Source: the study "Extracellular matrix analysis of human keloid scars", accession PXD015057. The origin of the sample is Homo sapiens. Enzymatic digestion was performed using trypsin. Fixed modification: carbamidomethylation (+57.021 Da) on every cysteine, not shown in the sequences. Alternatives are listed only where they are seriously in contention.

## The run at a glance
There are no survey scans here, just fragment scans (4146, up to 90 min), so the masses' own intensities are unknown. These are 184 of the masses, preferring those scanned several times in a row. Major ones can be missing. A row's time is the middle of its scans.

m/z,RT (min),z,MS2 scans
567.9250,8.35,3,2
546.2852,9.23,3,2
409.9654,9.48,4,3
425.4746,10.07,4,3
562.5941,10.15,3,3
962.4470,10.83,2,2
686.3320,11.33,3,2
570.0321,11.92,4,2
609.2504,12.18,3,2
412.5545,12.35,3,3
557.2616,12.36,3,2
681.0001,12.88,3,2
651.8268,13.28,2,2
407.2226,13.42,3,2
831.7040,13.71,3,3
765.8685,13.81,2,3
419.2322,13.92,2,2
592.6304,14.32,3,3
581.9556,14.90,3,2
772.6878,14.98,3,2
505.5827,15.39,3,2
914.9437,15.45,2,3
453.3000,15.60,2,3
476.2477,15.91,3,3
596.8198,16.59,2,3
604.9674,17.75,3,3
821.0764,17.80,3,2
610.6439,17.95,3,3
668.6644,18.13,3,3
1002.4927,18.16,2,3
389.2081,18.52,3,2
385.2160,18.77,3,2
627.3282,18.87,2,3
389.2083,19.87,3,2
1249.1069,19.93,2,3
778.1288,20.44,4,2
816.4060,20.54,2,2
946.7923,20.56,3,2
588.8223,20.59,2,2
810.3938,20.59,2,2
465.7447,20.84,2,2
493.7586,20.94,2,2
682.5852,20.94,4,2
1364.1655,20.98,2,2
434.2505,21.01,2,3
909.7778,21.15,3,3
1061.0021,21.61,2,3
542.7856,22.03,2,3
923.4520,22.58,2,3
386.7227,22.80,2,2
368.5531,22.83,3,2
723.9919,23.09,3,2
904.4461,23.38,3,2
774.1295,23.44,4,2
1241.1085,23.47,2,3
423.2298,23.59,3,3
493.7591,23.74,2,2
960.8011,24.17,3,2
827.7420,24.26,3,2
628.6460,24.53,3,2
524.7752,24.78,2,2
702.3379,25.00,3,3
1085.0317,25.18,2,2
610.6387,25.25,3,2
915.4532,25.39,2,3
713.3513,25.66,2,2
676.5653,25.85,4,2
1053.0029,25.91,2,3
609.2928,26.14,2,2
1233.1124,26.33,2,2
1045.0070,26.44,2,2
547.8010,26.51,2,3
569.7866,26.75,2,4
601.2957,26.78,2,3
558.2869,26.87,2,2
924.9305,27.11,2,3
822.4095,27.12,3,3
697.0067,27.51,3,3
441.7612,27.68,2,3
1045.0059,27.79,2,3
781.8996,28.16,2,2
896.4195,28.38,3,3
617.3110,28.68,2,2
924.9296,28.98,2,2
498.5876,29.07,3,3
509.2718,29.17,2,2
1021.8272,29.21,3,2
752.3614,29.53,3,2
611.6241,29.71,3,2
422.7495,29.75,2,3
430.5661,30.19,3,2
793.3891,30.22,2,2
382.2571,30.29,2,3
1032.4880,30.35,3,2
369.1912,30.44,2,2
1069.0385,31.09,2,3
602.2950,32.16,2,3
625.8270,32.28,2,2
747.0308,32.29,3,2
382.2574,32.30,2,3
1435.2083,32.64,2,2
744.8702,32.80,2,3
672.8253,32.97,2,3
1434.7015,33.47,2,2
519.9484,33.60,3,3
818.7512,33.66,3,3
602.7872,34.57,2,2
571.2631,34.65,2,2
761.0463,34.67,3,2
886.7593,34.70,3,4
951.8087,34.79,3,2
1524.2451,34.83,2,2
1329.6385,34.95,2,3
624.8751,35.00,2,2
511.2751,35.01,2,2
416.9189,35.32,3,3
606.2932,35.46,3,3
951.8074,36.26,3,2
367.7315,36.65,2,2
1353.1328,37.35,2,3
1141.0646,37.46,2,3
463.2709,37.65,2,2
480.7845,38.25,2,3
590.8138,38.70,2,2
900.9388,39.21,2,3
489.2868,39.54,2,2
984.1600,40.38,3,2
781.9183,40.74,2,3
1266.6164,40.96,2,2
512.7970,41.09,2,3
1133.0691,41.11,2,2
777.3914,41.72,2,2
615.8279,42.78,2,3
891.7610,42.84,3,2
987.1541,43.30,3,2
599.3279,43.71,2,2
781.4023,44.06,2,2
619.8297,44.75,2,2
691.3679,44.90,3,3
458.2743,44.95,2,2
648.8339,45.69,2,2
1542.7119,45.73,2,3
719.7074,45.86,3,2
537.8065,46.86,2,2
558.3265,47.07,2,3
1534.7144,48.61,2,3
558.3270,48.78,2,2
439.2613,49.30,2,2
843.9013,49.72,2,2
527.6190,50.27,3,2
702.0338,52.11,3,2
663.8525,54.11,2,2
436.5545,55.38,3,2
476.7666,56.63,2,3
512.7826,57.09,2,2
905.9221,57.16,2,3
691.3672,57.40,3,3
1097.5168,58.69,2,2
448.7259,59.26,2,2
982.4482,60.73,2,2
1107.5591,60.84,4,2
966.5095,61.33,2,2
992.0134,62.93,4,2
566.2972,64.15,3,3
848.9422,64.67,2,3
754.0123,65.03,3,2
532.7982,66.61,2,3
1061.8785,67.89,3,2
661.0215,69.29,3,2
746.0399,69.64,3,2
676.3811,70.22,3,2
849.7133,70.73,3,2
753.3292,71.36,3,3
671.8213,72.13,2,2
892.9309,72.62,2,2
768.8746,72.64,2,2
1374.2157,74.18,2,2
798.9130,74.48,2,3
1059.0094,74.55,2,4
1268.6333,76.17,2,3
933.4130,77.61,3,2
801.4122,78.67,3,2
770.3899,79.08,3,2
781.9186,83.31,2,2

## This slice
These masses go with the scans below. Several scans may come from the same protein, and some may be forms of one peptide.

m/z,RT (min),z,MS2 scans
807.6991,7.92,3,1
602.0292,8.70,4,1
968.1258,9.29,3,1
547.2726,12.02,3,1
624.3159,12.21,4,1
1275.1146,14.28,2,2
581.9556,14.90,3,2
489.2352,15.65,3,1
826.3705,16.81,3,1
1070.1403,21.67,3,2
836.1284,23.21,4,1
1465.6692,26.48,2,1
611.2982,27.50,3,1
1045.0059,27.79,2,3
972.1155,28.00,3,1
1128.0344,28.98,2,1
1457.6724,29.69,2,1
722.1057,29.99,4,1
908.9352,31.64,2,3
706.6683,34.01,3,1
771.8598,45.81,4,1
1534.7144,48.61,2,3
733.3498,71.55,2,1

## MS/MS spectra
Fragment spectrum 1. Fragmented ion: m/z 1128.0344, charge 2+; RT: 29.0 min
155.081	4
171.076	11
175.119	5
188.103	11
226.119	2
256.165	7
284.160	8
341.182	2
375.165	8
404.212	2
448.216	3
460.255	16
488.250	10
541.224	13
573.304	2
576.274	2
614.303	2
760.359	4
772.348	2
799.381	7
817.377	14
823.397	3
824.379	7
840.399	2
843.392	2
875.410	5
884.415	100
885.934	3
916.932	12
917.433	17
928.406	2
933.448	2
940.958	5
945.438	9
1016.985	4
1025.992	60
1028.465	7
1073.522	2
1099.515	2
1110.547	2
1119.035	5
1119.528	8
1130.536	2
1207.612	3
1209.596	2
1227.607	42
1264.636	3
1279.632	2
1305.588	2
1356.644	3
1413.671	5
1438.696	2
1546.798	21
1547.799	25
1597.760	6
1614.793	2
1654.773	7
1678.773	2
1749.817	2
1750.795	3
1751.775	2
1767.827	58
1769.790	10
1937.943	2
Ions assigned: 175.12 is y1 +R, 448.22 is y4 +SGE, 576.27 is y6 +GA, 760.36 is y8 +PS, 817.38 is y9 +G, 945.44 is y10 +Q, 1073.52 is y11 +K, 1227.61 is y13 +PG, 614.30 is y13^2, 1356.64 is y14 +E, 1413.67 is y15 +G, 1597.76 is y17 +PS, 799.38 is y17^2, 1654.77 is y18 +G, 1767.83 is y19 +P(+15.99), 884.42 is y19^2, 940.96 is y20^2 +L, 1937.94 is y21 +G, 1025.99 is y22^2 +P(+15.99), 1099.52 is y23^2 +F, 375.17 is b4, 488.25 is b5 +L, 1028.47 is b11, 1438.70 is b15, 840.40 is b18^2 +GPS, 928.41 is y10-17, 1209.60 is y13-18, 1749.82 is y19-18, 1750.80 is y19-17, 875.41 is y19-18^2, 1016.99 is y22-18^2, 460.26 is a5, 1119.04 is prec-18^2, 1119.53 is prec-17^2, 155.08 is internal GP, 171.08 is internal P(+15.99)G, 284.16 is internal P(+15.99)GL, 341.18 is internal GLP(+15.99)G, 541.22 is internal P(+15.99)GPSGE
Peptide call: GFP(+15.99)GLP(+15.99)GPSGEPGKQGPSGASGER
Assignment confidence: strong, 90%
Alternative assignments: -

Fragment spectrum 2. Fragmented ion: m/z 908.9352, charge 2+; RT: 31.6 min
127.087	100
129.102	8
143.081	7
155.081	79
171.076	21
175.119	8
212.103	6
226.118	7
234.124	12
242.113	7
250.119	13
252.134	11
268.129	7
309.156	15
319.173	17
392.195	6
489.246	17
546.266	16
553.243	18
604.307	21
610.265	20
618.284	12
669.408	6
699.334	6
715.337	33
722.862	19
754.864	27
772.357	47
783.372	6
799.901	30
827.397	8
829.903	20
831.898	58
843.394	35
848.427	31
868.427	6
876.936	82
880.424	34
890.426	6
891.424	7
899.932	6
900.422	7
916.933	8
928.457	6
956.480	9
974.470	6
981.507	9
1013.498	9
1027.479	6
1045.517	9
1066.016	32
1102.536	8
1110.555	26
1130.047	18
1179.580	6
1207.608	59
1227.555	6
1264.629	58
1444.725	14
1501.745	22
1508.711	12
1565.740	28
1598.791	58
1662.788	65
Ions assigned: 175.12 is y1 +R, 319.17 is y3 +SG, 618.28 is y6 +P(+15.99)GE, 715.34 is y7 +P, 772.36 is y8 +G, 843.39 is y9 +A, 956.48 is y10 +L, 1013.50 is y11 +G, 1110.56 is y12 +P, 1207.61 is y13 +P, 604.31 is y13^2, 1264.63 is y14 +G, 1508.71 is y16 +P(+15.99)M, 754.86 is y16^2, 1565.74 is y17 +G, 783.37 is y17^2, 1662.79 is y18 +P, 831.90 is y18^2, 880.42 is y19^2 +P, 155.08 is b2 +GP, 252.13 is b3 +P, 309.16 is b4 +G, 553.24 is b6 +P(+15.99)M, 610.27 is b7 +G, 974.47 is b11, 1045.52 is b12 +A, 1102.54 is b13 +G, 234.12 is b3-18, 127.09 is a2, 899.93 is prec-18^2, 900.42 is prec-17^2, 143.08 is internal GP(+15.99)-28, 171.08 is internal GP(+15.99), 226.12 is internal AGP, 268.13 is internal PGP(+15.99)
Peptide call: GPPGP(+15.99)MGPPGLAGPP(+15.99)GESGR
Assignment confidence: weak, 40%
Alternative assignments: GPPGPM(+15.99)GPPGLAGPP(+15.99)GESGR (very weak, 35%)
The doubt is over which residue is modified.

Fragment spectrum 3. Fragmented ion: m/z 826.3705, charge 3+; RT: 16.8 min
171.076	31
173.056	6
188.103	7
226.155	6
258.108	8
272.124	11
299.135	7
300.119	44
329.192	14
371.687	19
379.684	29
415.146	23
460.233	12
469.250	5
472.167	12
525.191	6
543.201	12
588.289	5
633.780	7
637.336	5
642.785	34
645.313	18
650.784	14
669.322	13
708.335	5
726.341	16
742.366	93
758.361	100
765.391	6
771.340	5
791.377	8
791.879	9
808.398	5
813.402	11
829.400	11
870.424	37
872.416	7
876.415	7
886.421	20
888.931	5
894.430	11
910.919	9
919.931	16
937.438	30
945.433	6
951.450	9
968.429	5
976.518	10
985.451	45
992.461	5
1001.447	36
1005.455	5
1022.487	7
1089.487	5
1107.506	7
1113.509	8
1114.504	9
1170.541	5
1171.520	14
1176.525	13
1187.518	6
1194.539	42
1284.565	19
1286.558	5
Ions assigned: 329.19 is y3 +GPR, 460.23 is y4 +M, 588.29 is y5 +Q, 645.31 is y6 +G, 742.37 is y7 +P, 371.69 is y7^2, 813.40 is y8 +A, 870.42 is y9 +G, 1113.51 is y11 +EN, 1170.54 is y12 +G, 173.06 is b2 +GD, 808.40 is b10, 937.44 is b11 +E, 1107.51 is b13 +P(+15.99)G, 1194.54 is b14 +S, 633.78 is y13-17^2, 1089.49 is b13-18, 1176.53 is b14-18, 258.11 is internal P(+15.99)GS, 300.12 is internal GEP(+15.99), 1114.50 is y11+i
Peptide call: GDAGPAGPKGEP(+15.99)GSP(+15.99)GENGAPGQMGPR
Assignment confidence: weak, 40%
Alternative assignments: -

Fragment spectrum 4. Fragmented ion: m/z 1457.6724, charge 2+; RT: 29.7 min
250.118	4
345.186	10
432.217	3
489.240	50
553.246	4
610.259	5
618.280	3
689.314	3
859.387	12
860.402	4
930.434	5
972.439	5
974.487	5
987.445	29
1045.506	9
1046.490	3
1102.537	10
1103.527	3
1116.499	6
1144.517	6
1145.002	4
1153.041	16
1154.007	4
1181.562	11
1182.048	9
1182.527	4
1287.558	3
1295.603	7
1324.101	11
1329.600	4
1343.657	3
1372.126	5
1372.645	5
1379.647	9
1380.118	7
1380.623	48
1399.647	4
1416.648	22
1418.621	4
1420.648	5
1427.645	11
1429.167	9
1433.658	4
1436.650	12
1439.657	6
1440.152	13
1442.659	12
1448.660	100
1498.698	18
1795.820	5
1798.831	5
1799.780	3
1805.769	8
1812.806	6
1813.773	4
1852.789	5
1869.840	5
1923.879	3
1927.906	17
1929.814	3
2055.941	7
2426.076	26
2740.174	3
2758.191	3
Ions assigned: 345.19 is y3 +P(+15.99)GR, 432.22 is y4 +S, 489.24 is y5 +G, 618.28 is y6 +E, 689.31 is y7 +A, 859.39 is y9 +P(+15.99)G, 930.43 is y10 +A, 987.45 is y11 +G, 1116.50 is y12 +E, 1329.60 is y14 +GR, 1416.65 is y15 +S, 1812.81 is y19, 1869.84 is y20 +G, 1153.04 is y25^2, 1181.56 is y26^2 +G, 1295.60 is y28^2 +PM, 1324.10 is y29^2 +G, 1380.62 is y30^2 +P(+15.99), 1429.17 is y31^2 +P, 553.25 is b6, 610.26 is b7 +G, 974.49 is b11, 1045.51 is b12 +A, 1102.54 is b13 +G, 1498.70 is b17, 1798.83 is b20 +SGR, 1927.91 is b21 +E, 2055.94 is b23 +GA, 2426.08 is b27, 2740.17 is b31, 1399.65 is y15-17, 1852.79 is y20-17, 1923.88 is y21-17, 1144.52 is y25-17^2, 1372.13 is y30-17^2, 1420.65 is y31-17^2, 250.12 is b3-18, 1448.66 is prec-18^2
Peptide call: GPP(+15.99)GPMGPPGLAGPP(+15.99)GESGREGAP(+15.99)GAEGSP(+15.99)GR
Assignment confidence: moderate, 65%
Alternative assignments: GP(+15.99)PGPMGPPGLAGPP(+15.99)GESGREGAP(+15.99)GAEGSP(+15.99)GR (very weak, 5%)
The doubt is over which residue is modified.

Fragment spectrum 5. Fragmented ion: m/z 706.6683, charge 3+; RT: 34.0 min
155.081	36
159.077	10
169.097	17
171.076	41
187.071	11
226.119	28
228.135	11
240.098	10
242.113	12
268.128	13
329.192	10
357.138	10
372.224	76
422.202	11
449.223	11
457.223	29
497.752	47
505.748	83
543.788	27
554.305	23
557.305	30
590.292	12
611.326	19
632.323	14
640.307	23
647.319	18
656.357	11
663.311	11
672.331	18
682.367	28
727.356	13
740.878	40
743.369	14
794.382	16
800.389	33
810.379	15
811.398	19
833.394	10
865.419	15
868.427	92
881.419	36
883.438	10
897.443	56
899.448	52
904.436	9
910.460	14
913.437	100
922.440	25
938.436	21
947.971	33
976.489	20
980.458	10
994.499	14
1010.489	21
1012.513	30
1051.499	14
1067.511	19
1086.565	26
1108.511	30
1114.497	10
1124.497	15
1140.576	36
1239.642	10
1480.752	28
Ions assigned: 372.22 is y4, 557.31 is y6 +GQ, 672.33 is y7 +D, 743.37 is y8 +A, 800.39 is y9 +G, 913.44 is y10 +P(+15.99), 457.22 is y10^2, 1010.49 is y11 +P, 505.75 is y11^2, 1067.51 is y12 +G, 187.07 is b2 +GE, 357.14 is b4 +P(+15.99)G, 1108.51 is b13, 663.31 is y15-17^2, 159.08 is a2, 226.12 is internal GPA, 242.11 is internal P(+15.99)GA, 268.13 is internal P(+15.99)GP, 422.20 is internal P(+15.99)GPPG
Peptide call: GEP(+15.99)GPPGPAGFAGPP(+15.99)GADGQPGAK
Assignment confidence: weak, 60%
Alternative assignments: -

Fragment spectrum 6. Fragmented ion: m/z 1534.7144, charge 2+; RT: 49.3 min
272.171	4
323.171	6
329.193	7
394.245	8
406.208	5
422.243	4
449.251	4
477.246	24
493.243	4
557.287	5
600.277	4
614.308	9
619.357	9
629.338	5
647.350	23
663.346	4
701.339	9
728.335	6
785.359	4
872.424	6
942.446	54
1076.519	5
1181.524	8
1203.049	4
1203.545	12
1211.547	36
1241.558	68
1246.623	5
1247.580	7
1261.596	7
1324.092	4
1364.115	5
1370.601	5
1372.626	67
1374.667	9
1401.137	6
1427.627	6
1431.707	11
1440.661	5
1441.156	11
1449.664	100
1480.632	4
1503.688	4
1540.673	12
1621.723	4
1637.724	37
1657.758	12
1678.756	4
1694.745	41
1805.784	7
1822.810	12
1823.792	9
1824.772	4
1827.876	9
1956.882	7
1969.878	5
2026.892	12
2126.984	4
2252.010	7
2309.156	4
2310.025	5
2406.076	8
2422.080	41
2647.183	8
Ions assigned: 272.17 is y2 +PR, 329.19 is y3 +G, 557.29 is y5 +PM, 614.31 is y6 +G, 701.34 is y7 +S, 942.45 is y10 +P(+15.99)GA, 1241.56 is y13 +P(+15.99)GE, 1370.60 is y14 +E, 1427.63 is y15 +G, 1540.67 is y16 +P(+15.99), 1637.72 is y17 +P, 1694.75 is y18 +G, 1822.81 is y19 +Q, 1969.88 is y20 +F, 2026.89 is y21 +G, 2252.01 is y23 +PQ, 2422.08 is y25 +P(+15.99)G, 1211.55 is y25^2, 2647.18 is y28 +PGA, 1324.09 is y28^2, 1372.63 is y29^2 +P, 1401.14 is y30^2 +G, 1449.66 is y31^2 +P, 422.24 is b5, 647.35 is b8 +PGA, 1246.62 is b14, 1374.67 is b15 +Q, 1431.71 is b16 +G, 1827.88 is b20, 2126.98 is b23 +P(+15.99)GE, 1805.78 is y19-17, 1364.12 is y29-17^2, 1440.66 is y31-18^2, 1441.16 is y31-17^2, 629.34 is b8-18, 394.25 is a5, 619.36 is a8, 323.17 is internal PPGA, 406.21 is internal PGPPG, 477.25 is internal PGPPGA, 493.24 is internal PPGAP(+15.99)G, 600.28 is internal P(+15.99)GPQGF
Peptide call: GLPGPPGAP(+15.99)GPQGFQGPP(+15.99)GEP(+15.99)GEP(+15.99)GASGPMGPR
Assignment confidence: moderate, 70%
Alternative assignments: -

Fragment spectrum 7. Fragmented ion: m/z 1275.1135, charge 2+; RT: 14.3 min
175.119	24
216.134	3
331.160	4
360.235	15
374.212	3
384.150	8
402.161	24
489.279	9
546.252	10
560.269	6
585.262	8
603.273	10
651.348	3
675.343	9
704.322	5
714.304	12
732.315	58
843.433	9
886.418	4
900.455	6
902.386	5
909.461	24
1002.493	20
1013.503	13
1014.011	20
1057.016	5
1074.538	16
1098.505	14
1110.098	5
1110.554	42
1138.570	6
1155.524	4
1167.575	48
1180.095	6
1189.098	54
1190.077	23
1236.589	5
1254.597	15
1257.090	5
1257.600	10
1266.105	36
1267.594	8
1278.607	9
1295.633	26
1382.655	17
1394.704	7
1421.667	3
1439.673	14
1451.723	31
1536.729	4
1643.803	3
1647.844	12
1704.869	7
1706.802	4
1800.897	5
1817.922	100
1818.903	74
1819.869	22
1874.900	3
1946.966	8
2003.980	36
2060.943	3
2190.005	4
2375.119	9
Ions assigned: none
Peptide call: unassigned

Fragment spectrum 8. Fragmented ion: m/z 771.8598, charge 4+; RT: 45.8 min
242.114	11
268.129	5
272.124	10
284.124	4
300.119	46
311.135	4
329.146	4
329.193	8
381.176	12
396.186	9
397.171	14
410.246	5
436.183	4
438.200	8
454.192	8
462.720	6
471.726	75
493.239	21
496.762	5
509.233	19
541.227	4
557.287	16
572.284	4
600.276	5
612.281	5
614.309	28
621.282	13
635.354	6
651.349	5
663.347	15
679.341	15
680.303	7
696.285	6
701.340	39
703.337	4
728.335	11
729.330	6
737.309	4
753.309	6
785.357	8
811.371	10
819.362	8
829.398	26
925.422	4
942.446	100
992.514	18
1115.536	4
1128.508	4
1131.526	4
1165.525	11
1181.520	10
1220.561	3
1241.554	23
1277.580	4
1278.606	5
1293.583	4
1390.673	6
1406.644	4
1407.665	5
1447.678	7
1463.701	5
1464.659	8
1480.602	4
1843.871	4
Ions assigned: 329.19 is y3 +GPR, 557.29 is y5 +PM, 614.31 is y6 +G, 701.34 is y7 +S, 829.40 is y9 +GA, 942.45 is y10 +P(+15.99), 471.73 is y10^2, 1128.51 is y12 +GE, 1241.55 is y13 +P(+15.99), 621.28 is y13^2, 811.37 is y17^2, 729.33 is y31^4, 679.34 is b8, 1278.61 is b14, 1463.70 is b16 +QG, 1843.87 is b20, 925.42 is y10-17, 462.72 is y10-18^2, 612.28 is y13-18^2, 651.35 is a8, 242.11 is internal P(+15.99)GA, 268.13 is internal P(+15.99)GP, 284.12 is internal PGE, 300.12 is internal GEP(+15.99), 329.15 is internal P(+15.99)GAS, 381.18 is internal P(+15.99)GPP(+15.99), 396.19 is internal P(+15.99)GPQ, 397.17 is internal PGEP(+15.99), 438.20 is internal P(+15.99)GPP(+15.99)G, 454.19 is internal PGEP(+15.99)G, 509.23 is internal P(+15.99)GPP(+15.99)GA, 541.23 is internal P(+15.99)GEP(+15.99)GA, 600.28 is internal P(+15.99)GPQGF
Peptide call: GLP(+15.99)GPP(+15.99)GAP(+15.99)GPQGFQGPPGEP(+15.99)GEP(+15.99)GASGPMGPR
Assignment confidence: very weak, 20%
Alternative assignments: GLP(+15.99)GPPGAP(+15.99)GPQGFQGPP(+15.99)GEP(+15.99)GEP(+15.99)GASGPMGPR (very weak, 10%)
The doubt is over which residue is modified.

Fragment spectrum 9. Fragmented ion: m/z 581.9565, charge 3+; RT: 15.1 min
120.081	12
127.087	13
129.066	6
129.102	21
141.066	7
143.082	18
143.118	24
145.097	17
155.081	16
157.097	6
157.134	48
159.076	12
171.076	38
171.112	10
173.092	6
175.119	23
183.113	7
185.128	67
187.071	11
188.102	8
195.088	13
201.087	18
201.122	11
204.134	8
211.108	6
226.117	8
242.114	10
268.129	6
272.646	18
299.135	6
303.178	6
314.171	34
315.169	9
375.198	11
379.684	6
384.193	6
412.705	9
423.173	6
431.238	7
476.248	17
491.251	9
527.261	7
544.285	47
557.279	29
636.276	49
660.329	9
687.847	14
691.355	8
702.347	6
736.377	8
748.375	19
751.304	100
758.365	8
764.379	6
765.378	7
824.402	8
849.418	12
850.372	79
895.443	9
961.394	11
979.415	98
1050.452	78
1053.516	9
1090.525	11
Ions assigned: 175.12 is y1 +R, 303.18 is y3 +AG, 431.24 is y5 +GA, 544.29 is y6 +P(+15.99), 272.65 is y6^2, 691.36 is y7 +F, 748.38 is y8 +G, 849.42 is y9 +T, 1090.53 is y12 +P(+15.99)GA, 129.07 is b2 +GA, 557.28 is b7, 384.19 is b9^2 +PP(+15.99), 824.40 is b10 +G, 412.71 is b10^2, 895.44 is b11 +A, 1053.52 is b13 +TG, 527.26 is b13^2, 226.12 is internal AGP, 242.11 is internal P(+15.99)GA, 268.13 is internal GPP(+15.99), 120.08 is imm. F
Peptide call: GARGSAGPP(+15.99)GATGFP(+15.99)GAAGR
Assignment confidence: moderate, 75%
Alternative assignments: -

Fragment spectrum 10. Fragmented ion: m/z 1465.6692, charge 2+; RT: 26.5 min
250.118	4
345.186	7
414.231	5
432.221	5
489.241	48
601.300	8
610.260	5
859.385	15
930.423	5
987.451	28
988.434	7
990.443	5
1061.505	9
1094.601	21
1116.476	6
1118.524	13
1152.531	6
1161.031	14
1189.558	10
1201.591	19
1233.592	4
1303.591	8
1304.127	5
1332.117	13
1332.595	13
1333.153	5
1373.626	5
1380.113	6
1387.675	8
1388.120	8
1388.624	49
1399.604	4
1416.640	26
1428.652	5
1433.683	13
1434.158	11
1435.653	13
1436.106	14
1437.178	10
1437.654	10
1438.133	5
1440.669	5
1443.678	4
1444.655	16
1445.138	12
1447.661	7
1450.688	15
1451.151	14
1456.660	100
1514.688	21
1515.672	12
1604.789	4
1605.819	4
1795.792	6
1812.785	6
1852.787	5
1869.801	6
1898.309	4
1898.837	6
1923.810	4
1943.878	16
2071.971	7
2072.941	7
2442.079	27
Ions assigned: 345.19 is y3 +P(+15.99)GR, 432.22 is y4 +S, 489.24 is y5 +G, 859.39 is y9, 930.42 is y10 +A, 987.45 is y11 +G, 1116.48 is y12 +E, 1416.64 is y15 +SGR, 1812.79 is y19, 1869.80 is y20 +G, 1161.03 is y25^2, 1189.56 is y26^2 +G, 1303.59 is y28^2 +PM, 1332.12 is y29^2 +G, 1388.62 is y30^2 +P(+15.99), 1437.18 is y31^2 +P, 610.26 is b7, 1061.51 is b12, 1118.52 is b13 +G, 1514.69 is b17, 1943.88 is b21, 2071.97 is b23 +GA, 2442.08 is b27, 1399.60 is y15-17, 1795.79 is y19-17, 1852.79 is y20-17, 1923.81 is y21-17, 1152.53 is y25-17^2, 1380.11 is y30-17^2, 1428.65 is y31-17^2, 250.12 is b3-18, 1456.66 is prec-18^2
Peptide call: GPP(+15.99)GPMGPP(+15.99)GLAGP(+15.99)PGESGREGAP(+15.99)GAEGSP(+15.99)GR
Assignment confidence: very weak, 30%
Alternative assignments: GP(+15.99)PGPMGPP(+15.99)GLAGPP(+15.99)GESGREGAP(+15.99)GAEGSP(+15.99)GR (very weak, 5%)
The doubt is over which residue is modified.

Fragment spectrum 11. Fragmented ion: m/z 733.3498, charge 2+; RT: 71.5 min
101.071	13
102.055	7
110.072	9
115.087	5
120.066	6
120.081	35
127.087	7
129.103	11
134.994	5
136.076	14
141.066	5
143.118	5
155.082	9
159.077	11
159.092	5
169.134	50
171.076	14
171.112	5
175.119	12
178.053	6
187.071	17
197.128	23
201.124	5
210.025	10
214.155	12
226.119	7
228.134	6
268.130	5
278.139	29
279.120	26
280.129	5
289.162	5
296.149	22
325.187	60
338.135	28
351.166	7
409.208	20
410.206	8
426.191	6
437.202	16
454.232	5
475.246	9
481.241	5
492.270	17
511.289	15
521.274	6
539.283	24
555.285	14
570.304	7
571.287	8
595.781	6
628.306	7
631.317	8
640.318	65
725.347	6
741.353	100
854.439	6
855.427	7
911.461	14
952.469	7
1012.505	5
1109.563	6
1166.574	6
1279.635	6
Ions assigned: 175.12 is y1 +R, 571.29 is y5, 628.31 is y6 +G, 741.35 is y7 +P(+15.99), 854.44 is y8 +L, 911.46 is y9 +G, 1012.51 is y10 +T, 1109.56 is y11 +P, 555.29 is y11^2, 1166.57 is y12 +G, 1279.64 is y13 +P(+15.99), 640.32 is y13^2, 187.07 is b2 +GE, 725.35 is b8, 631.32 is y13-18^2, 159.08 is a2, 268.13 is internal P(+15.99)GP, 539.28 is internal P(+15.99)GPTGL, 102.06 is imm. E
Peptide call: GEP(+15.99)GPTGLP(+15.99)GPP(+15.99)GER
Assignment confidence: moderate, 70%
Alternative assignments: -

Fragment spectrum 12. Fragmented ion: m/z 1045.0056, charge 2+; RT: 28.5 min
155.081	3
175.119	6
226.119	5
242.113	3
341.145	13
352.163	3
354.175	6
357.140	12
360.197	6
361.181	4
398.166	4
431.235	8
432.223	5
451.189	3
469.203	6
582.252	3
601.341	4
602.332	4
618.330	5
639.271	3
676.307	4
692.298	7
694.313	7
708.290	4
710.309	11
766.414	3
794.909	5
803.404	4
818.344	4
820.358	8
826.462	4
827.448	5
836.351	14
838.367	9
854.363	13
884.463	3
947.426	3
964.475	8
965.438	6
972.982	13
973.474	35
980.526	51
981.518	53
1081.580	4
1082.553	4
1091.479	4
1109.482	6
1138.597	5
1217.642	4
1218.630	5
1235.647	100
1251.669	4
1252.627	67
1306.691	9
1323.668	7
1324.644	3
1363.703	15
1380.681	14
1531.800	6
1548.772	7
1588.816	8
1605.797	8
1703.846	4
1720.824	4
Ions assigned: 175.12 is y1 +R, 360.20 is y3 +GQ, 431.24 is y4 +A, 601.34 is y6 +GI, 826.46 is y8 +PQ, 980.53 is y10 +PG, 1081.58 is y11 +T, 1138.60 is y12 +G, 1235.65 is y13 +P, 618.33 is y13^2, 1306.69 is y14 +A, 1363.70 is y15 +G, 1531.80 is y17 +PA, 1588.82 is y18 +G, 794.91 is y18^2, 1703.85 is y19 +D, 972.98 is y22^2 +P(+15.99)GA, 854.36 is b11, 1109.48 is b14 +PGT, 1217.64 is y13-18, 1218.63 is y13-17, 964.48 is y22-17^2, 708.29 is b9-18, 836.35 is b11-18, 1091.48 is b14-18, 155.08 is internal GP, 226.12 is internal PQ, 242.11 is internal P(+15.99)GA, 341.15 is internal ADGP, 357.14 is internal P(+15.99)GAD
Peptide call: GSP(+15.99)GADGPAGAPGTPGPQGIAGQR
Assignment confidence: weak, 60%
Alternative assignments: -

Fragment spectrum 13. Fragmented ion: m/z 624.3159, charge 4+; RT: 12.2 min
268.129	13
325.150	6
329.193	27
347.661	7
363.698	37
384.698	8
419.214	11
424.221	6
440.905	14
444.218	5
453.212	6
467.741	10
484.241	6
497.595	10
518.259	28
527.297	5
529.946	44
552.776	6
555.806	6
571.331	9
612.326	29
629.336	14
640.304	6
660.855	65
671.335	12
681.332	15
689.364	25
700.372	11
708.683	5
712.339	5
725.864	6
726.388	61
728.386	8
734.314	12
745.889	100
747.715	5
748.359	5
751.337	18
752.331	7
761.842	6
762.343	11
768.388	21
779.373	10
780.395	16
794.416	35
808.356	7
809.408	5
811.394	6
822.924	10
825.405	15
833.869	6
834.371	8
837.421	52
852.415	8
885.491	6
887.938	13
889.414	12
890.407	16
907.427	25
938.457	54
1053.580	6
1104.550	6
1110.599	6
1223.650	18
Ions assigned: 329.19 is y3 +GPR, 571.33 is y6 +GGK, 700.37 is y7 +E, 885.49 is y9 +GK, 1053.58 is y11 +PA, 527.30 is y11^2, 1110.60 is y12 +G, 555.81 is y12^2, 1223.65 is y13 +P(+15.99), 612.33 is y13^2, 660.86 is y14^2 +P, 440.91 is y14^3, 689.36 is y15^2 +G, 745.89 is y16^2 +P(+15.99), 497.60 is y16^3, 794.42 is y17^2 +P, 529.95 is y17^3, 822.92 is y18^2 +G, 424.22 is b5, 779.37 is b9, 907.43 is b11 +AG, 762.34 is b9-17, 889.41 is b11-18, 890.41 is b11-17, 268.13 is internal GPP(+15.99), 325.15 is internal GPP(+15.99)G
Peptide call: VGPP(+15.99)GPSGNAGPP(+15.99)GPP(+15.99)GPAGKEGGKGPR
Assignment confidence: moderate, 70%
Alternative assignments: -

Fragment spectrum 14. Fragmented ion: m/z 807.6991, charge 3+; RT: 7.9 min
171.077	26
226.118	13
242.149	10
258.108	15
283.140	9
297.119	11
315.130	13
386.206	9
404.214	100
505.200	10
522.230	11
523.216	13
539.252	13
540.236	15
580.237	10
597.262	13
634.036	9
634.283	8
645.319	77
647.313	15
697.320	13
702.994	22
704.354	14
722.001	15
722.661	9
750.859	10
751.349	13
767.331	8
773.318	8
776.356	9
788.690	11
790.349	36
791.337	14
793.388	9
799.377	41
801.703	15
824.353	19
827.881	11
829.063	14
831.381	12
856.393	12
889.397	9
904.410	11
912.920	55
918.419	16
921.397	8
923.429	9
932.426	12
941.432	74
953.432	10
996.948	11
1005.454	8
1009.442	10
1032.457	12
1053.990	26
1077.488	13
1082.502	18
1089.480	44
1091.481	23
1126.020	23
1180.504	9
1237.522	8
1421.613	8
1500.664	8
Ions assigned: 404.21 is y4, 645.32 is y7 +P(+15.99)GA, 831.38 is y9 +GE, 918.42 is y10 +S, 1032.46 is y11 +N, 1089.48 is y12 +G, 1500.66 is y16, 750.86 is y16^2, 799.38 is y17^2 +P, 827.88 is y18^2 +G, 856.39 is y19^2 +G, 912.92 is y20^2 +P(+15.99), 941.43 is y21^2 +G, 1005.45 is y22^2 +Q, 1053.99 is y23^2 +P, 1082.50 is y24^2 +G, 722.00 is y24^3, 1126.02 is y25^2 +S, 788.69 is y26^3 +P(+15.99), 171.08 is b2 +GP(+15.99), 258.11 is b3 +S, 315.13 is b4 +G, 540.24 is b6 +PQ, 597.26 is b7 +G, 767.33 is b9 +P(+15.99)G, 824.35 is b10 +G, 921.40 is b11 +P, 1091.48 is b13 +P(+15.99)G, 1009.44 is b23^2, 386.21 is y4-18, 904.41 is y20-17^2, 932.43 is y21-18^2, 996.95 is y22-17^2, 297.12 is b4-18, 522.23 is b6-18, 523.22 is b6-17, 580.24 is b7-17, 801.70 is prec-18^3, 226.12 is internal PQ, 242.15 is internal P(+15.99)K, 283.14 is internal GPQ
Peptide call: GP(+15.99)SGPQGP(+15.99)GGPP(+15.99)GP(+15.99)KGNSGEP(+15.99)GAP(+15.99)GSK
Assignment confidence: moderate, 65%
Alternative assignments: GP(+15.99)SGPQGP(+15.99)GGP(+15.99)P(+15.99)GPKGNSGEP(+15.99)GAP(+15.99)GSK (very weak, 10%)
The doubt is over which residue is modified.

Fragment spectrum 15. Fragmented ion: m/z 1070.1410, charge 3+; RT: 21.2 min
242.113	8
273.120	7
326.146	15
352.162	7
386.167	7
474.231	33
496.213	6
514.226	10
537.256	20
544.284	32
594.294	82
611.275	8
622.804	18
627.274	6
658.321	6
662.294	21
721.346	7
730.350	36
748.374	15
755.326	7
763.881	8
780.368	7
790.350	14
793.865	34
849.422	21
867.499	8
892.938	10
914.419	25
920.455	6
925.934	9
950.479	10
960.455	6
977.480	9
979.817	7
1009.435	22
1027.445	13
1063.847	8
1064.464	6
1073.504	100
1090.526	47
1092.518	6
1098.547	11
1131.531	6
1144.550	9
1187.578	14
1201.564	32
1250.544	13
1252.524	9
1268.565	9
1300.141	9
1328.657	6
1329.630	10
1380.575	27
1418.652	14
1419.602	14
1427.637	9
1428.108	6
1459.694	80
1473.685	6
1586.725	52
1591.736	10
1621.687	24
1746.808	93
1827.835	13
Ions assigned: 474.23 is y4, 662.29 is y6 +GM, 790.35 is y7 +Q, 960.46 is y9 +GL, 1073.50 is y10 +P(+15.99), 537.26 is y10^2, 1144.55 is y11 +A, 1201.56 is y12 +G, 1329.63 is y13 +Q, 1473.69 is y15 +GS, 1586.73 is y16 +P(+15.99), 793.87 is y16^2, 1827.84 is y19 +P(+15.99)GA, 914.42 is y19^2, 627.27 is b15^2, 1064.46 is prec-17^3, 242.11 is internal GAP(+15.99), 273.12 is internal GSQ, 386.17 is internal P(+15.99)GSQ, 514.23 is internal P(+15.99)GSQGA
Peptide call: GANGAPGNDGAKGDAGAP(+15.99)GAP(+15.99)GSQGAP(+15.99)GLQGMP(+15.99)GER
Assignment confidence: very weak, 35%
Alternative assignments: -

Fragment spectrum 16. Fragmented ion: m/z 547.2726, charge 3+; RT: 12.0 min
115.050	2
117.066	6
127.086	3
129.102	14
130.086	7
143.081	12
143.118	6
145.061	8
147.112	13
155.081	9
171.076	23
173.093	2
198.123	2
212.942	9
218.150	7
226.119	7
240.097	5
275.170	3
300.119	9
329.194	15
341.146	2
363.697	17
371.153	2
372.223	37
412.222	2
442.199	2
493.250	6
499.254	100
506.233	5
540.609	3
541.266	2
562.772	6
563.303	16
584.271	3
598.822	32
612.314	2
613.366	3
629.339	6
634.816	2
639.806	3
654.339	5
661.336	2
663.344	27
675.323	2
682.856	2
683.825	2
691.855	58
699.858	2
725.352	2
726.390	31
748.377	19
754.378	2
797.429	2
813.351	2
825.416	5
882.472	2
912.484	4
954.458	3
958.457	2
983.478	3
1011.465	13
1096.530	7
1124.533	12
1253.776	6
Ions assigned: 147.11 is y1 +K, 218.15 is y2 +A, 275.17 is y3 +G, 372.22 is y4 +P, 613.37 is y7 +AGL, 912.48 is y10 +P(+15.99)GE, 563.30 is y12^2 +GR, 598.82 is y13^2 +A, 663.34 is y14^2 +E, 691.86 is y15^2 +G, 748.38 is y16^2 +P(+15.99), 499.25 is y16^3, 145.06 is b2 +GS, 129.10 is y1-18, 130.09 is y1-17, 654.34 is y14-18^2, 240.10 is b3-18, 117.07 is a2, 541.27 is prec-18^3, 127.09 is internal PG-28, 143.08 is internal P(+15.99)G-28, 155.08 is internal PG, 171.08 is internal P(+15.99)G, 226.12 is internal PGA, 300.12 is internal P(+15.99)GE, 371.15 is internal P(+15.99)GEA
Peptide call: GSP(+15.99)GEAGRP(+15.99)GEAGLPGAK
Assignment confidence: moderate, 75%
Alternative assignments: -

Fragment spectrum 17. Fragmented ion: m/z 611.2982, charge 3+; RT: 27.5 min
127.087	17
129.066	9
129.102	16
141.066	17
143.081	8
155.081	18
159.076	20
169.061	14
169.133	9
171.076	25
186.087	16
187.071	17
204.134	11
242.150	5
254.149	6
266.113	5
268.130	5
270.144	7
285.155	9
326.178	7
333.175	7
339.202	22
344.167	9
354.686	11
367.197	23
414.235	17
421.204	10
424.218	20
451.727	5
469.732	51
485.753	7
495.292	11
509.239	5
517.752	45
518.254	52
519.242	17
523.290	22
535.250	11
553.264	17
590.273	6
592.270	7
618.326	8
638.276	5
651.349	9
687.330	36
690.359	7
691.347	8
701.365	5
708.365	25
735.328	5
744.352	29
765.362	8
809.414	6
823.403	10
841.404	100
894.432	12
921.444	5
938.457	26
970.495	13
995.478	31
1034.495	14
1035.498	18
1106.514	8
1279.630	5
Ions assigned: 204.13 is y2 +GK, 333.18 is y3 +E, 519.24 is y5 +GE, 590.27 is y6 +A, 687.33 is y7 +P, 344.17 is y7^2, 744.35 is y8 +G, 841.40 is y9 +P, 421.20 is y9^2, 938.46 is y10 +P, 469.73 is y10^2, 995.48 is y11 +G, 1279.63 is y14 +GVQ, 187.07 is b2 +GE, 553.26 is b6, 894.43 is b10, 129.10 is y1-18, 1106.51 is y12-17, 169.06 is b2-18, 535.25 is b6-18, 592.27 is b7-18, 691.35 is b8-18, 159.08 is a2, 127.09 is internal GP-28, 129.07 is internal AG, 143.08 is internal P(+15.99)G-28, 155.08 is internal GP, 171.08 is internal P(+15.99)G, 186.09 is internal QG, 254.15 is internal GPV, 268.13 is internal P(+15.99)GP, 285.16 is internal GVQ, 367.20 is internal P(+15.99)GPV, 424.22 is internal P(+15.99)GPVG, 509.24 is internal PGPAGE, 523.29 is internal P(+15.99)GPVGV
Peptide call: GEP(+15.99)GPVGVQGPPGPAGEEGK
Assignment confidence: weak, 60%
Alternative assignments: GEPGP(+15.99)VGVQGPPGPAGEEGK (very weak, 10%)
The doubt is over which residue is modified.

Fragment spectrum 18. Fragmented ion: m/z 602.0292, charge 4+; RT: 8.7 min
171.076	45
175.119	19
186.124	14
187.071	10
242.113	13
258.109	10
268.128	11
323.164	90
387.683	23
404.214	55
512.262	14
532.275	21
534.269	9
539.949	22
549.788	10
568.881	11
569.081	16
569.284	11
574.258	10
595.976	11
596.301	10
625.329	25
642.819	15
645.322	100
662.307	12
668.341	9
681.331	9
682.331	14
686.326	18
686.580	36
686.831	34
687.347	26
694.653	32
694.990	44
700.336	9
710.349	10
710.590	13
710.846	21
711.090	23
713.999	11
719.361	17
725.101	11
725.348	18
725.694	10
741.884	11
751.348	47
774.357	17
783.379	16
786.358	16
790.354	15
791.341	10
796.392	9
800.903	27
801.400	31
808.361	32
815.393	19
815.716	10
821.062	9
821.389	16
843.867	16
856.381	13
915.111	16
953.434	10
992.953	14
Ions assigned: 404.21 is y4, 532.28 is y6 +GA, 645.32 is y7 +P(+15.99), 323.16 is y7^2, 774.36 is y8 +E, 387.68 is y8^2, 686.33 is y15^2, 856.38 is y19^2, 171.08 is b2 +GP(+15.99), 258.11 is b3 +S, 751.35 is b9, 808.36 is b10 +G, 790.35 is b10-18, 791.34 is b10-17, 992.95 is b23-17^2, 242.11 is internal SGP, 268.13 is internal P(+15.99)GP
Peptide call: GP(+15.99)SGPQGPGGP(+15.99)P(+15.99)GPKGNSGEP(+15.99)GAP(+15.99)GSK
Assignment confidence: very weak, 15%
Alternative assignments: GPSGPQGP(+15.99)GGP(+15.99)P(+15.99)GPKGNSGEP(+15.99)GAP(+15.99)GSK (very weak, 15%)
The doubt is over which residue is modified.

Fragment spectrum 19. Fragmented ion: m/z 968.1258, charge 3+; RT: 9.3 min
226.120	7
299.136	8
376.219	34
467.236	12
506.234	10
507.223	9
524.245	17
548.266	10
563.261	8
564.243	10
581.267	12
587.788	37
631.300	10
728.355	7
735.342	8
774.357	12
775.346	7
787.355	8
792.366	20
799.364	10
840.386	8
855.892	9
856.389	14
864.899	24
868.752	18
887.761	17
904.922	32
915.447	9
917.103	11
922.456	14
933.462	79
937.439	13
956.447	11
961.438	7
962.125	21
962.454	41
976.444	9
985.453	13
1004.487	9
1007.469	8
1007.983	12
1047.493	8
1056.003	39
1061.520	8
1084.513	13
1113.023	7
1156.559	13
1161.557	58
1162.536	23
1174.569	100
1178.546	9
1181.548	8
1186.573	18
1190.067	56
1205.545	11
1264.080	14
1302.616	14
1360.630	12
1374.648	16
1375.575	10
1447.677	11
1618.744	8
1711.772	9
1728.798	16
Ions assigned: 376.22 is y4, 548.27 is y6 +GD, 933.46 is y10, 467.24 is y10^2, 1004.49 is y11 +A, 1061.52 is y12 +G, 1174.57 is y13 +P(+15.99), 587.79 is y13^2, 1360.63 is y15 +GE, 1447.68 is y16 +S, 1618.74 is y18 +GN, 922.46 is y20^2 +PK, 1007.47 is y22^2 +P(+15.99)G, 1056.00 is y23^2 +P, 1084.51 is y24^2 +G, 1113.02 is y25^2 +G, 1161.56 is y26^2 +P, 1190.07 is y27^2 +G, 1302.62 is y29^2 +PQ, 887.76 is y30^3 +G, 1374.65 is y31^2 +S, 299.14 is b4, 524.25 is b6 +PQ, 581.27 is b7 +G, 735.34 is b9 +PG, 792.37 is b10 +G, 728.36 is b17^2, 1728.80 is b20 +SGE, 864.90 is b20^2, 985.45 is b23^2 +P(+15.99)GA, 1264.08 is b29^2, 915.45 is y10-18, 1047.49 is y23-17^2, 1181.55 is y27-17^2, 506.23 is b6-18, 507.22 is b6-17, 563.26 is b7-18, 564.24 is b7-17, 774.36 is b10-18, 775.35 is b10-17, 1711.77 is b20-17, 855.89 is b20-18^2, 856.39 is b20-17^2, 976.44 is b23-18^2, 962.13 is prec-18^3, 962.45 is prec-17^3, 226.12 is internal PQ
Peptide call: GPSGPQGPGGPP(+15.99)GPKGNSGEP(+15.99)GAP(+15.99)GSKGDTGAK
Assignment confidence: moderate, 70%
Alternative assignments: -

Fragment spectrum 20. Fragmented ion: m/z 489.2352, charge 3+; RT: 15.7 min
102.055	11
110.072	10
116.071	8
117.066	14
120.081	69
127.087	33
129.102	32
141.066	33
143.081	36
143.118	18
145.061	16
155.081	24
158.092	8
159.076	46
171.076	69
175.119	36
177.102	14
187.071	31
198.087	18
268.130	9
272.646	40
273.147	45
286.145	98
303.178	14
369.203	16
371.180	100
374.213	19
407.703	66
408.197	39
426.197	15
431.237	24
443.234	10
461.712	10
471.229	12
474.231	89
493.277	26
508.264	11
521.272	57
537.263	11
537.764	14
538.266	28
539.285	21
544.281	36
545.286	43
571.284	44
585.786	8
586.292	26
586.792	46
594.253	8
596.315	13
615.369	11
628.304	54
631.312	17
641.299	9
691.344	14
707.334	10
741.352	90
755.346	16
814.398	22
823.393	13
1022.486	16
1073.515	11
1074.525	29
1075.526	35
Ions assigned: 175.12 is y1 +R, 474.23 is y4 +P(+15.99)GE, 571.28 is y5 +P, 286.15 is y5^2, 628.30 is y6 +G, 741.35 is y7 +P(+15.99), 371.18 is y7^2, 187.07 is b2 +GE, 158.09 is y1-17, 631.31 is y13-18^2, 594.25 is b7-18, 707.33 is b8-18, 159.08 is a2, 268.13 is internal P(+15.99)GP, 426.20 is internal P(+15.99)GPTG, 539.29 is internal P(+15.99)GPTGL, 102.06 is imm. E
Peptide call: GEP(+15.99)GPTGLP(+15.99)GPP(+15.99)GER
Assignment confidence: very weak, 35%
Alternative assignments: -

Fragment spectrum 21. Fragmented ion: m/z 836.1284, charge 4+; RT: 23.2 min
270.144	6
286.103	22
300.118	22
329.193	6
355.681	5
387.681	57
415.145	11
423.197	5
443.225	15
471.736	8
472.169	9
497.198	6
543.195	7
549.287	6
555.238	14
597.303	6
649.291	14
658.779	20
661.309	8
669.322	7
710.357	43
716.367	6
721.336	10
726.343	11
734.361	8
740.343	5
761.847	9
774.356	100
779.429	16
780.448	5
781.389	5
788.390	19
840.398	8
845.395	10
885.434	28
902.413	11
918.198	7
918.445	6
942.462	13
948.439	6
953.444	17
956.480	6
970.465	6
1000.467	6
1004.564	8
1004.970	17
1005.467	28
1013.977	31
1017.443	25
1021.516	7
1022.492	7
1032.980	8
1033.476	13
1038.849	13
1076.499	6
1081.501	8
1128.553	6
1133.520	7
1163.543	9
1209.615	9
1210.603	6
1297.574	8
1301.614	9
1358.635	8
Ions assigned: 329.19 is y3 +GPR, 661.31 is y6 +GQM(+15.99), 774.36 is y7 +P(+15.99), 387.68 is y7^2, 845.40 is y8 +A, 423.20 is y8^2, 902.41 is y9 +G, 1005.47 is b11, 1076.50 is b12 +A, 1133.52 is b13 +G, 1301.61 is b15 +PA, 1358.64 is b16 +G, 885.43 is b20^2, 970.47 is b22^2 +P(+15.99)G, 1013.98 is b23^2 +S, 1163.54 is b26^2 +P(+15.99)GE, 710.36 is y7-64, 355.68 is y7-64^2, 1081.50 is y11-64, 1297.57 is y13-18, 649.29 is y13-18^2, 1004.97 is b23-18^2, 300.12 is internal GEP(+15.99)
Peptide call: GFSGLDGAKGDAGPAGPKGEP(+15.99)GSP(+15.99)GENGAP(+15.99)GQM(+15.99)GPR
Assignment confidence: very weak, 35%
Alternative assignments: -

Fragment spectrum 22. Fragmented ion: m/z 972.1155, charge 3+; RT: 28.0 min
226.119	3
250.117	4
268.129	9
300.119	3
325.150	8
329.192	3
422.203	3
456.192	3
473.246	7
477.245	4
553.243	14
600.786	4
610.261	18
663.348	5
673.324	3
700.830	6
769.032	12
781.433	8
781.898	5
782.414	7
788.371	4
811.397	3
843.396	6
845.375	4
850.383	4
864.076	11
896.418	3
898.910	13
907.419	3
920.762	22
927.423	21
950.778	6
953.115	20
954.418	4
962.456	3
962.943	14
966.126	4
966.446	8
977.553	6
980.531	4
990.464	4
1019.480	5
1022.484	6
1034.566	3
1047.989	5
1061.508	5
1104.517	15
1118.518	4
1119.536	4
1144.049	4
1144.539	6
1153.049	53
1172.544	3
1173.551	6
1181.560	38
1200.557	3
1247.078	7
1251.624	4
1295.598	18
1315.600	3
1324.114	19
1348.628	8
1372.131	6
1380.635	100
Ions assigned: 329.19 is y3 +PGR, 473.25 is y5 +GS, 673.32 is y7 +AE, 843.40 is y9 +P(+15.99)G, 700.83 is y15^2, 850.38 is y18^2 +P(+15.99)GE, 898.91 is y19^2 +P, 927.42 is y20^2 +G, 962.94 is y21^2 +A, 1019.48 is y22^2 +L, 1047.99 is y23^2 +G, 1104.52 is y24^2 +P(+15.99), 1153.05 is y25^2 +P, 1181.56 is y26^2 +G, 1247.08 is y27^2 +M, 1295.60 is y28^2 +P, 1324.11 is y29^2 +G, 1380.64 is y30^2 +P(+15.99), 920.76 is y30^3, 953.12 is y31^3 +P, 268.13 is b3 +GPP(+15.99), 325.15 is b4 +G, 422.20 is b5 +P, 553.24 is b6 +M, 610.26 is b7 +G, 990.46 is b11, 1061.51 is b12 +A, 1118.52 is b13 +G, 896.42 is y10-18, 954.42 is y11-17, 1144.05 is y25-18^2, 1144.54 is y25-17^2, 1172.54 is y26-18^2, 1315.60 is y29-17^2, 1372.13 is y30-17^2, 250.12 is b3-18, 966.45 is prec-17^3, 226.12 is internal AGP, 300.12 is internal P(+15.99)GE, 456.19 is internal P(+15.99)GPMG
Peptide call: GPP(+15.99)GPMGPP(+15.99)GLAGPP(+15.99)GESGREGAP(+15.99)GAEGSPGR
Assignment confidence: moderate, 75%
Alternative assignments: -

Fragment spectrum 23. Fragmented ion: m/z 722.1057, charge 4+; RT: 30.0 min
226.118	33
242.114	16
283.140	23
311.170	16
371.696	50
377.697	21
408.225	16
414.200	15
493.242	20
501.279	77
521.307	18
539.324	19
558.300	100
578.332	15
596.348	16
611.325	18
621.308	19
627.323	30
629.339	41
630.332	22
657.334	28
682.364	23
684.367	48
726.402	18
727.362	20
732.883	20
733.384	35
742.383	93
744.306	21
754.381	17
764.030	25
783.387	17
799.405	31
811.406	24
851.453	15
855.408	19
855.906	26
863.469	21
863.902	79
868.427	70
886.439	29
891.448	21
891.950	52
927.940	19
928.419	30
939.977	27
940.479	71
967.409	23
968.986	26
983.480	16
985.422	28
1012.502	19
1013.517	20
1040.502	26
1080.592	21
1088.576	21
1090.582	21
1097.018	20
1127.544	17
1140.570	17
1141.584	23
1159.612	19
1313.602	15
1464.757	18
Ions assigned: 501.28 is y5, 558.30 is y6 +G, 629.34 is y7 +A, 742.38 is y8 +P(+15.99), 371.70 is y8^2, 799.41 is y9 +G, 886.44 is y10 +S, 983.48 is y11 +P, 1040.50 is y12 +G, 1127.54 is y13 +S, 1313.60 is y15 +GE, 863.90 is y19^2, 927.94 is y21^2 +GA, 1097.02 is y25^2, 764.03 is y26^3 +P, 539.32 is b6, 596.35 is b7 +G, 863.47 is b10 +PP(+15.99)G, 1088.58 is b13 +PAG, 1159.61 is b14 +A, 611.33 is y7-18, 868.43 is y10-18, 311.17 is b4-18, 408.23 is b5-18, 521.31 is b6-18, 578.33 is b7-18, 226.12 is internal GPA, 242.11 is internal GAP(+15.99), 283.14 is internal GPAG, 414.20 is internal P(+15.99)GDK, 493.24 is internal PP(+15.99)GPAG
Peptide call: GLTGPIGPP(+15.99)GPAGAP(+15.99)GDKGESGPSGP(+15.99)AGPTGAR
Assignment confidence: moderate, 70%
Alternative assignments: -

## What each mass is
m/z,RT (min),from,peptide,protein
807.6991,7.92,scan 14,GP(+15.99)SGPQGP(+15.99)GGPP(+15.99)GP(+15.99)KGNSGEP(+15.99)GAP(+15.99)GSK (uncertain),"COL1A1, if the peptide is right"
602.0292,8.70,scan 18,GP(+15.99)SGPQGPGGP(+15.99)P(+15.99)GPKGNSGEP(+15.99)GAP(+15.99)GSK (only a guess),"COL1A1, if the peptide is right"
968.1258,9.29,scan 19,GPSGPQGPGGPP(+15.99)GPKGNSGEP(+15.99)GAP(+15.99)GSKGDTGAK (uncertain),"COL1A1, if the peptide is right"
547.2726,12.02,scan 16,GSP(+15.99)GEAGRP(+15.99)GEAGLPGAK (uncertain),"COL1A1, if the peptide is right"
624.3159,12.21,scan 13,VGPP(+15.99)GPSGNAGPP(+15.99)GPP(+15.99)GPAGKEGGKGPR (uncertain),"COL1A1, if the peptide is right"
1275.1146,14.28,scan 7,no label,-
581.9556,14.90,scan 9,GARGSAGPP(+15.99)GATGFP(+15.99)GAAGR (uncertain),"COL1A1, if the peptide is right"
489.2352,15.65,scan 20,GEP(+15.99)GPTGLP(+15.99)GPP(+15.99)GER (only a guess),"COL1A1, if the peptide is right"
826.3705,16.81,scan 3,GDAGPAGPKGEP(+15.99)GSP(+15.99)GENGAPGQMGPR (only a guess),"COL1A1, if the peptide is right"
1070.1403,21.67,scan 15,GANGAPGNDGAKGDAGAP(+15.99)GAP(+15.99)GSQGAP(+15.99)GLQGMP(+15.99)GER (only a guess),"COL1A1, if the peptide is right"
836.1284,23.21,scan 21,GFSGLDGAKGDAGPAGPKGEP(+15.99)GSP(+15.99)GENGAP(+15.99)GQM(+15.99)GPR (only a guess),"COL1A1, if the peptide is right"
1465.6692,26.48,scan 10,GPP(+15.99)GPMGPP(+15.99)GLAGP(+15.99)PGESGREGAP(+15.99)GAEGSP(+15.99)GR (only a guess),"COL1A1, if the peptide is right"
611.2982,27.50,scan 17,GEP(+15.99)GPVGVQGPPGPAGEEGK (uncertain),"COL1A1, if the peptide is right"
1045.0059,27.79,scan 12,GSP(+15.99)GADGPAGAPGTPGPQGIAGQR (uncertain),"COL1A1, if the peptide is right"
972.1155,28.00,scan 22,GPP(+15.99)GPMGPP(+15.99)GLAGPP(+15.99)GESGREGAP(+15.99)GAEGSPGR (uncertain),"COL1A1, if the peptide is right"
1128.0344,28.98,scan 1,GFP(+15.99)GLP(+15.99)GPSGEPGKQGPSGASGER,COL1A1
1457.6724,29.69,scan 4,GPP(+15.99)GPMGPPGLAGPP(+15.99)GESGREGAP(+15.99)GAEGSP(+15.99)GR (uncertain),"COL1A1, if the peptide is right"
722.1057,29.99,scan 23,GLTGPIGPP(+15.99)GPAGAP(+15.99)GDKGESGPSGP(+15.99)AGPTGAR (uncertain),"COL1A1, if the peptide is right"
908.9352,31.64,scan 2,GPPGP(+15.99)MGPPGLAGPP(+15.99)GESGR (only a guess),"COL1A1, if the peptide is right"
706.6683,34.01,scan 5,GEP(+15.99)GPPGPAGFAGPP(+15.99)GADGQPGAK (uncertain),"COL1A1, if the peptide is right"
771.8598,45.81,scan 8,GLP(+15.99)GPP(+15.99)GAP(+15.99)GPQGFQGPPGEP(+15.99)GEP(+15.99)GASGPMGPR (only a guess),"COL1A1, if the peptide is right"
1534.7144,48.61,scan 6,GLPGPPGAP(+15.99)GPQGFQGPP(+15.99)GEP(+15.99)GEP(+15.99)GASGPMGPR (uncertain),"COL1A1, if the peptide is right"
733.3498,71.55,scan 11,GEP(+15.99)GPTGLP(+15.99)GPP(+15.99)GER (uncertain),"COL1A1, if the peptide is right"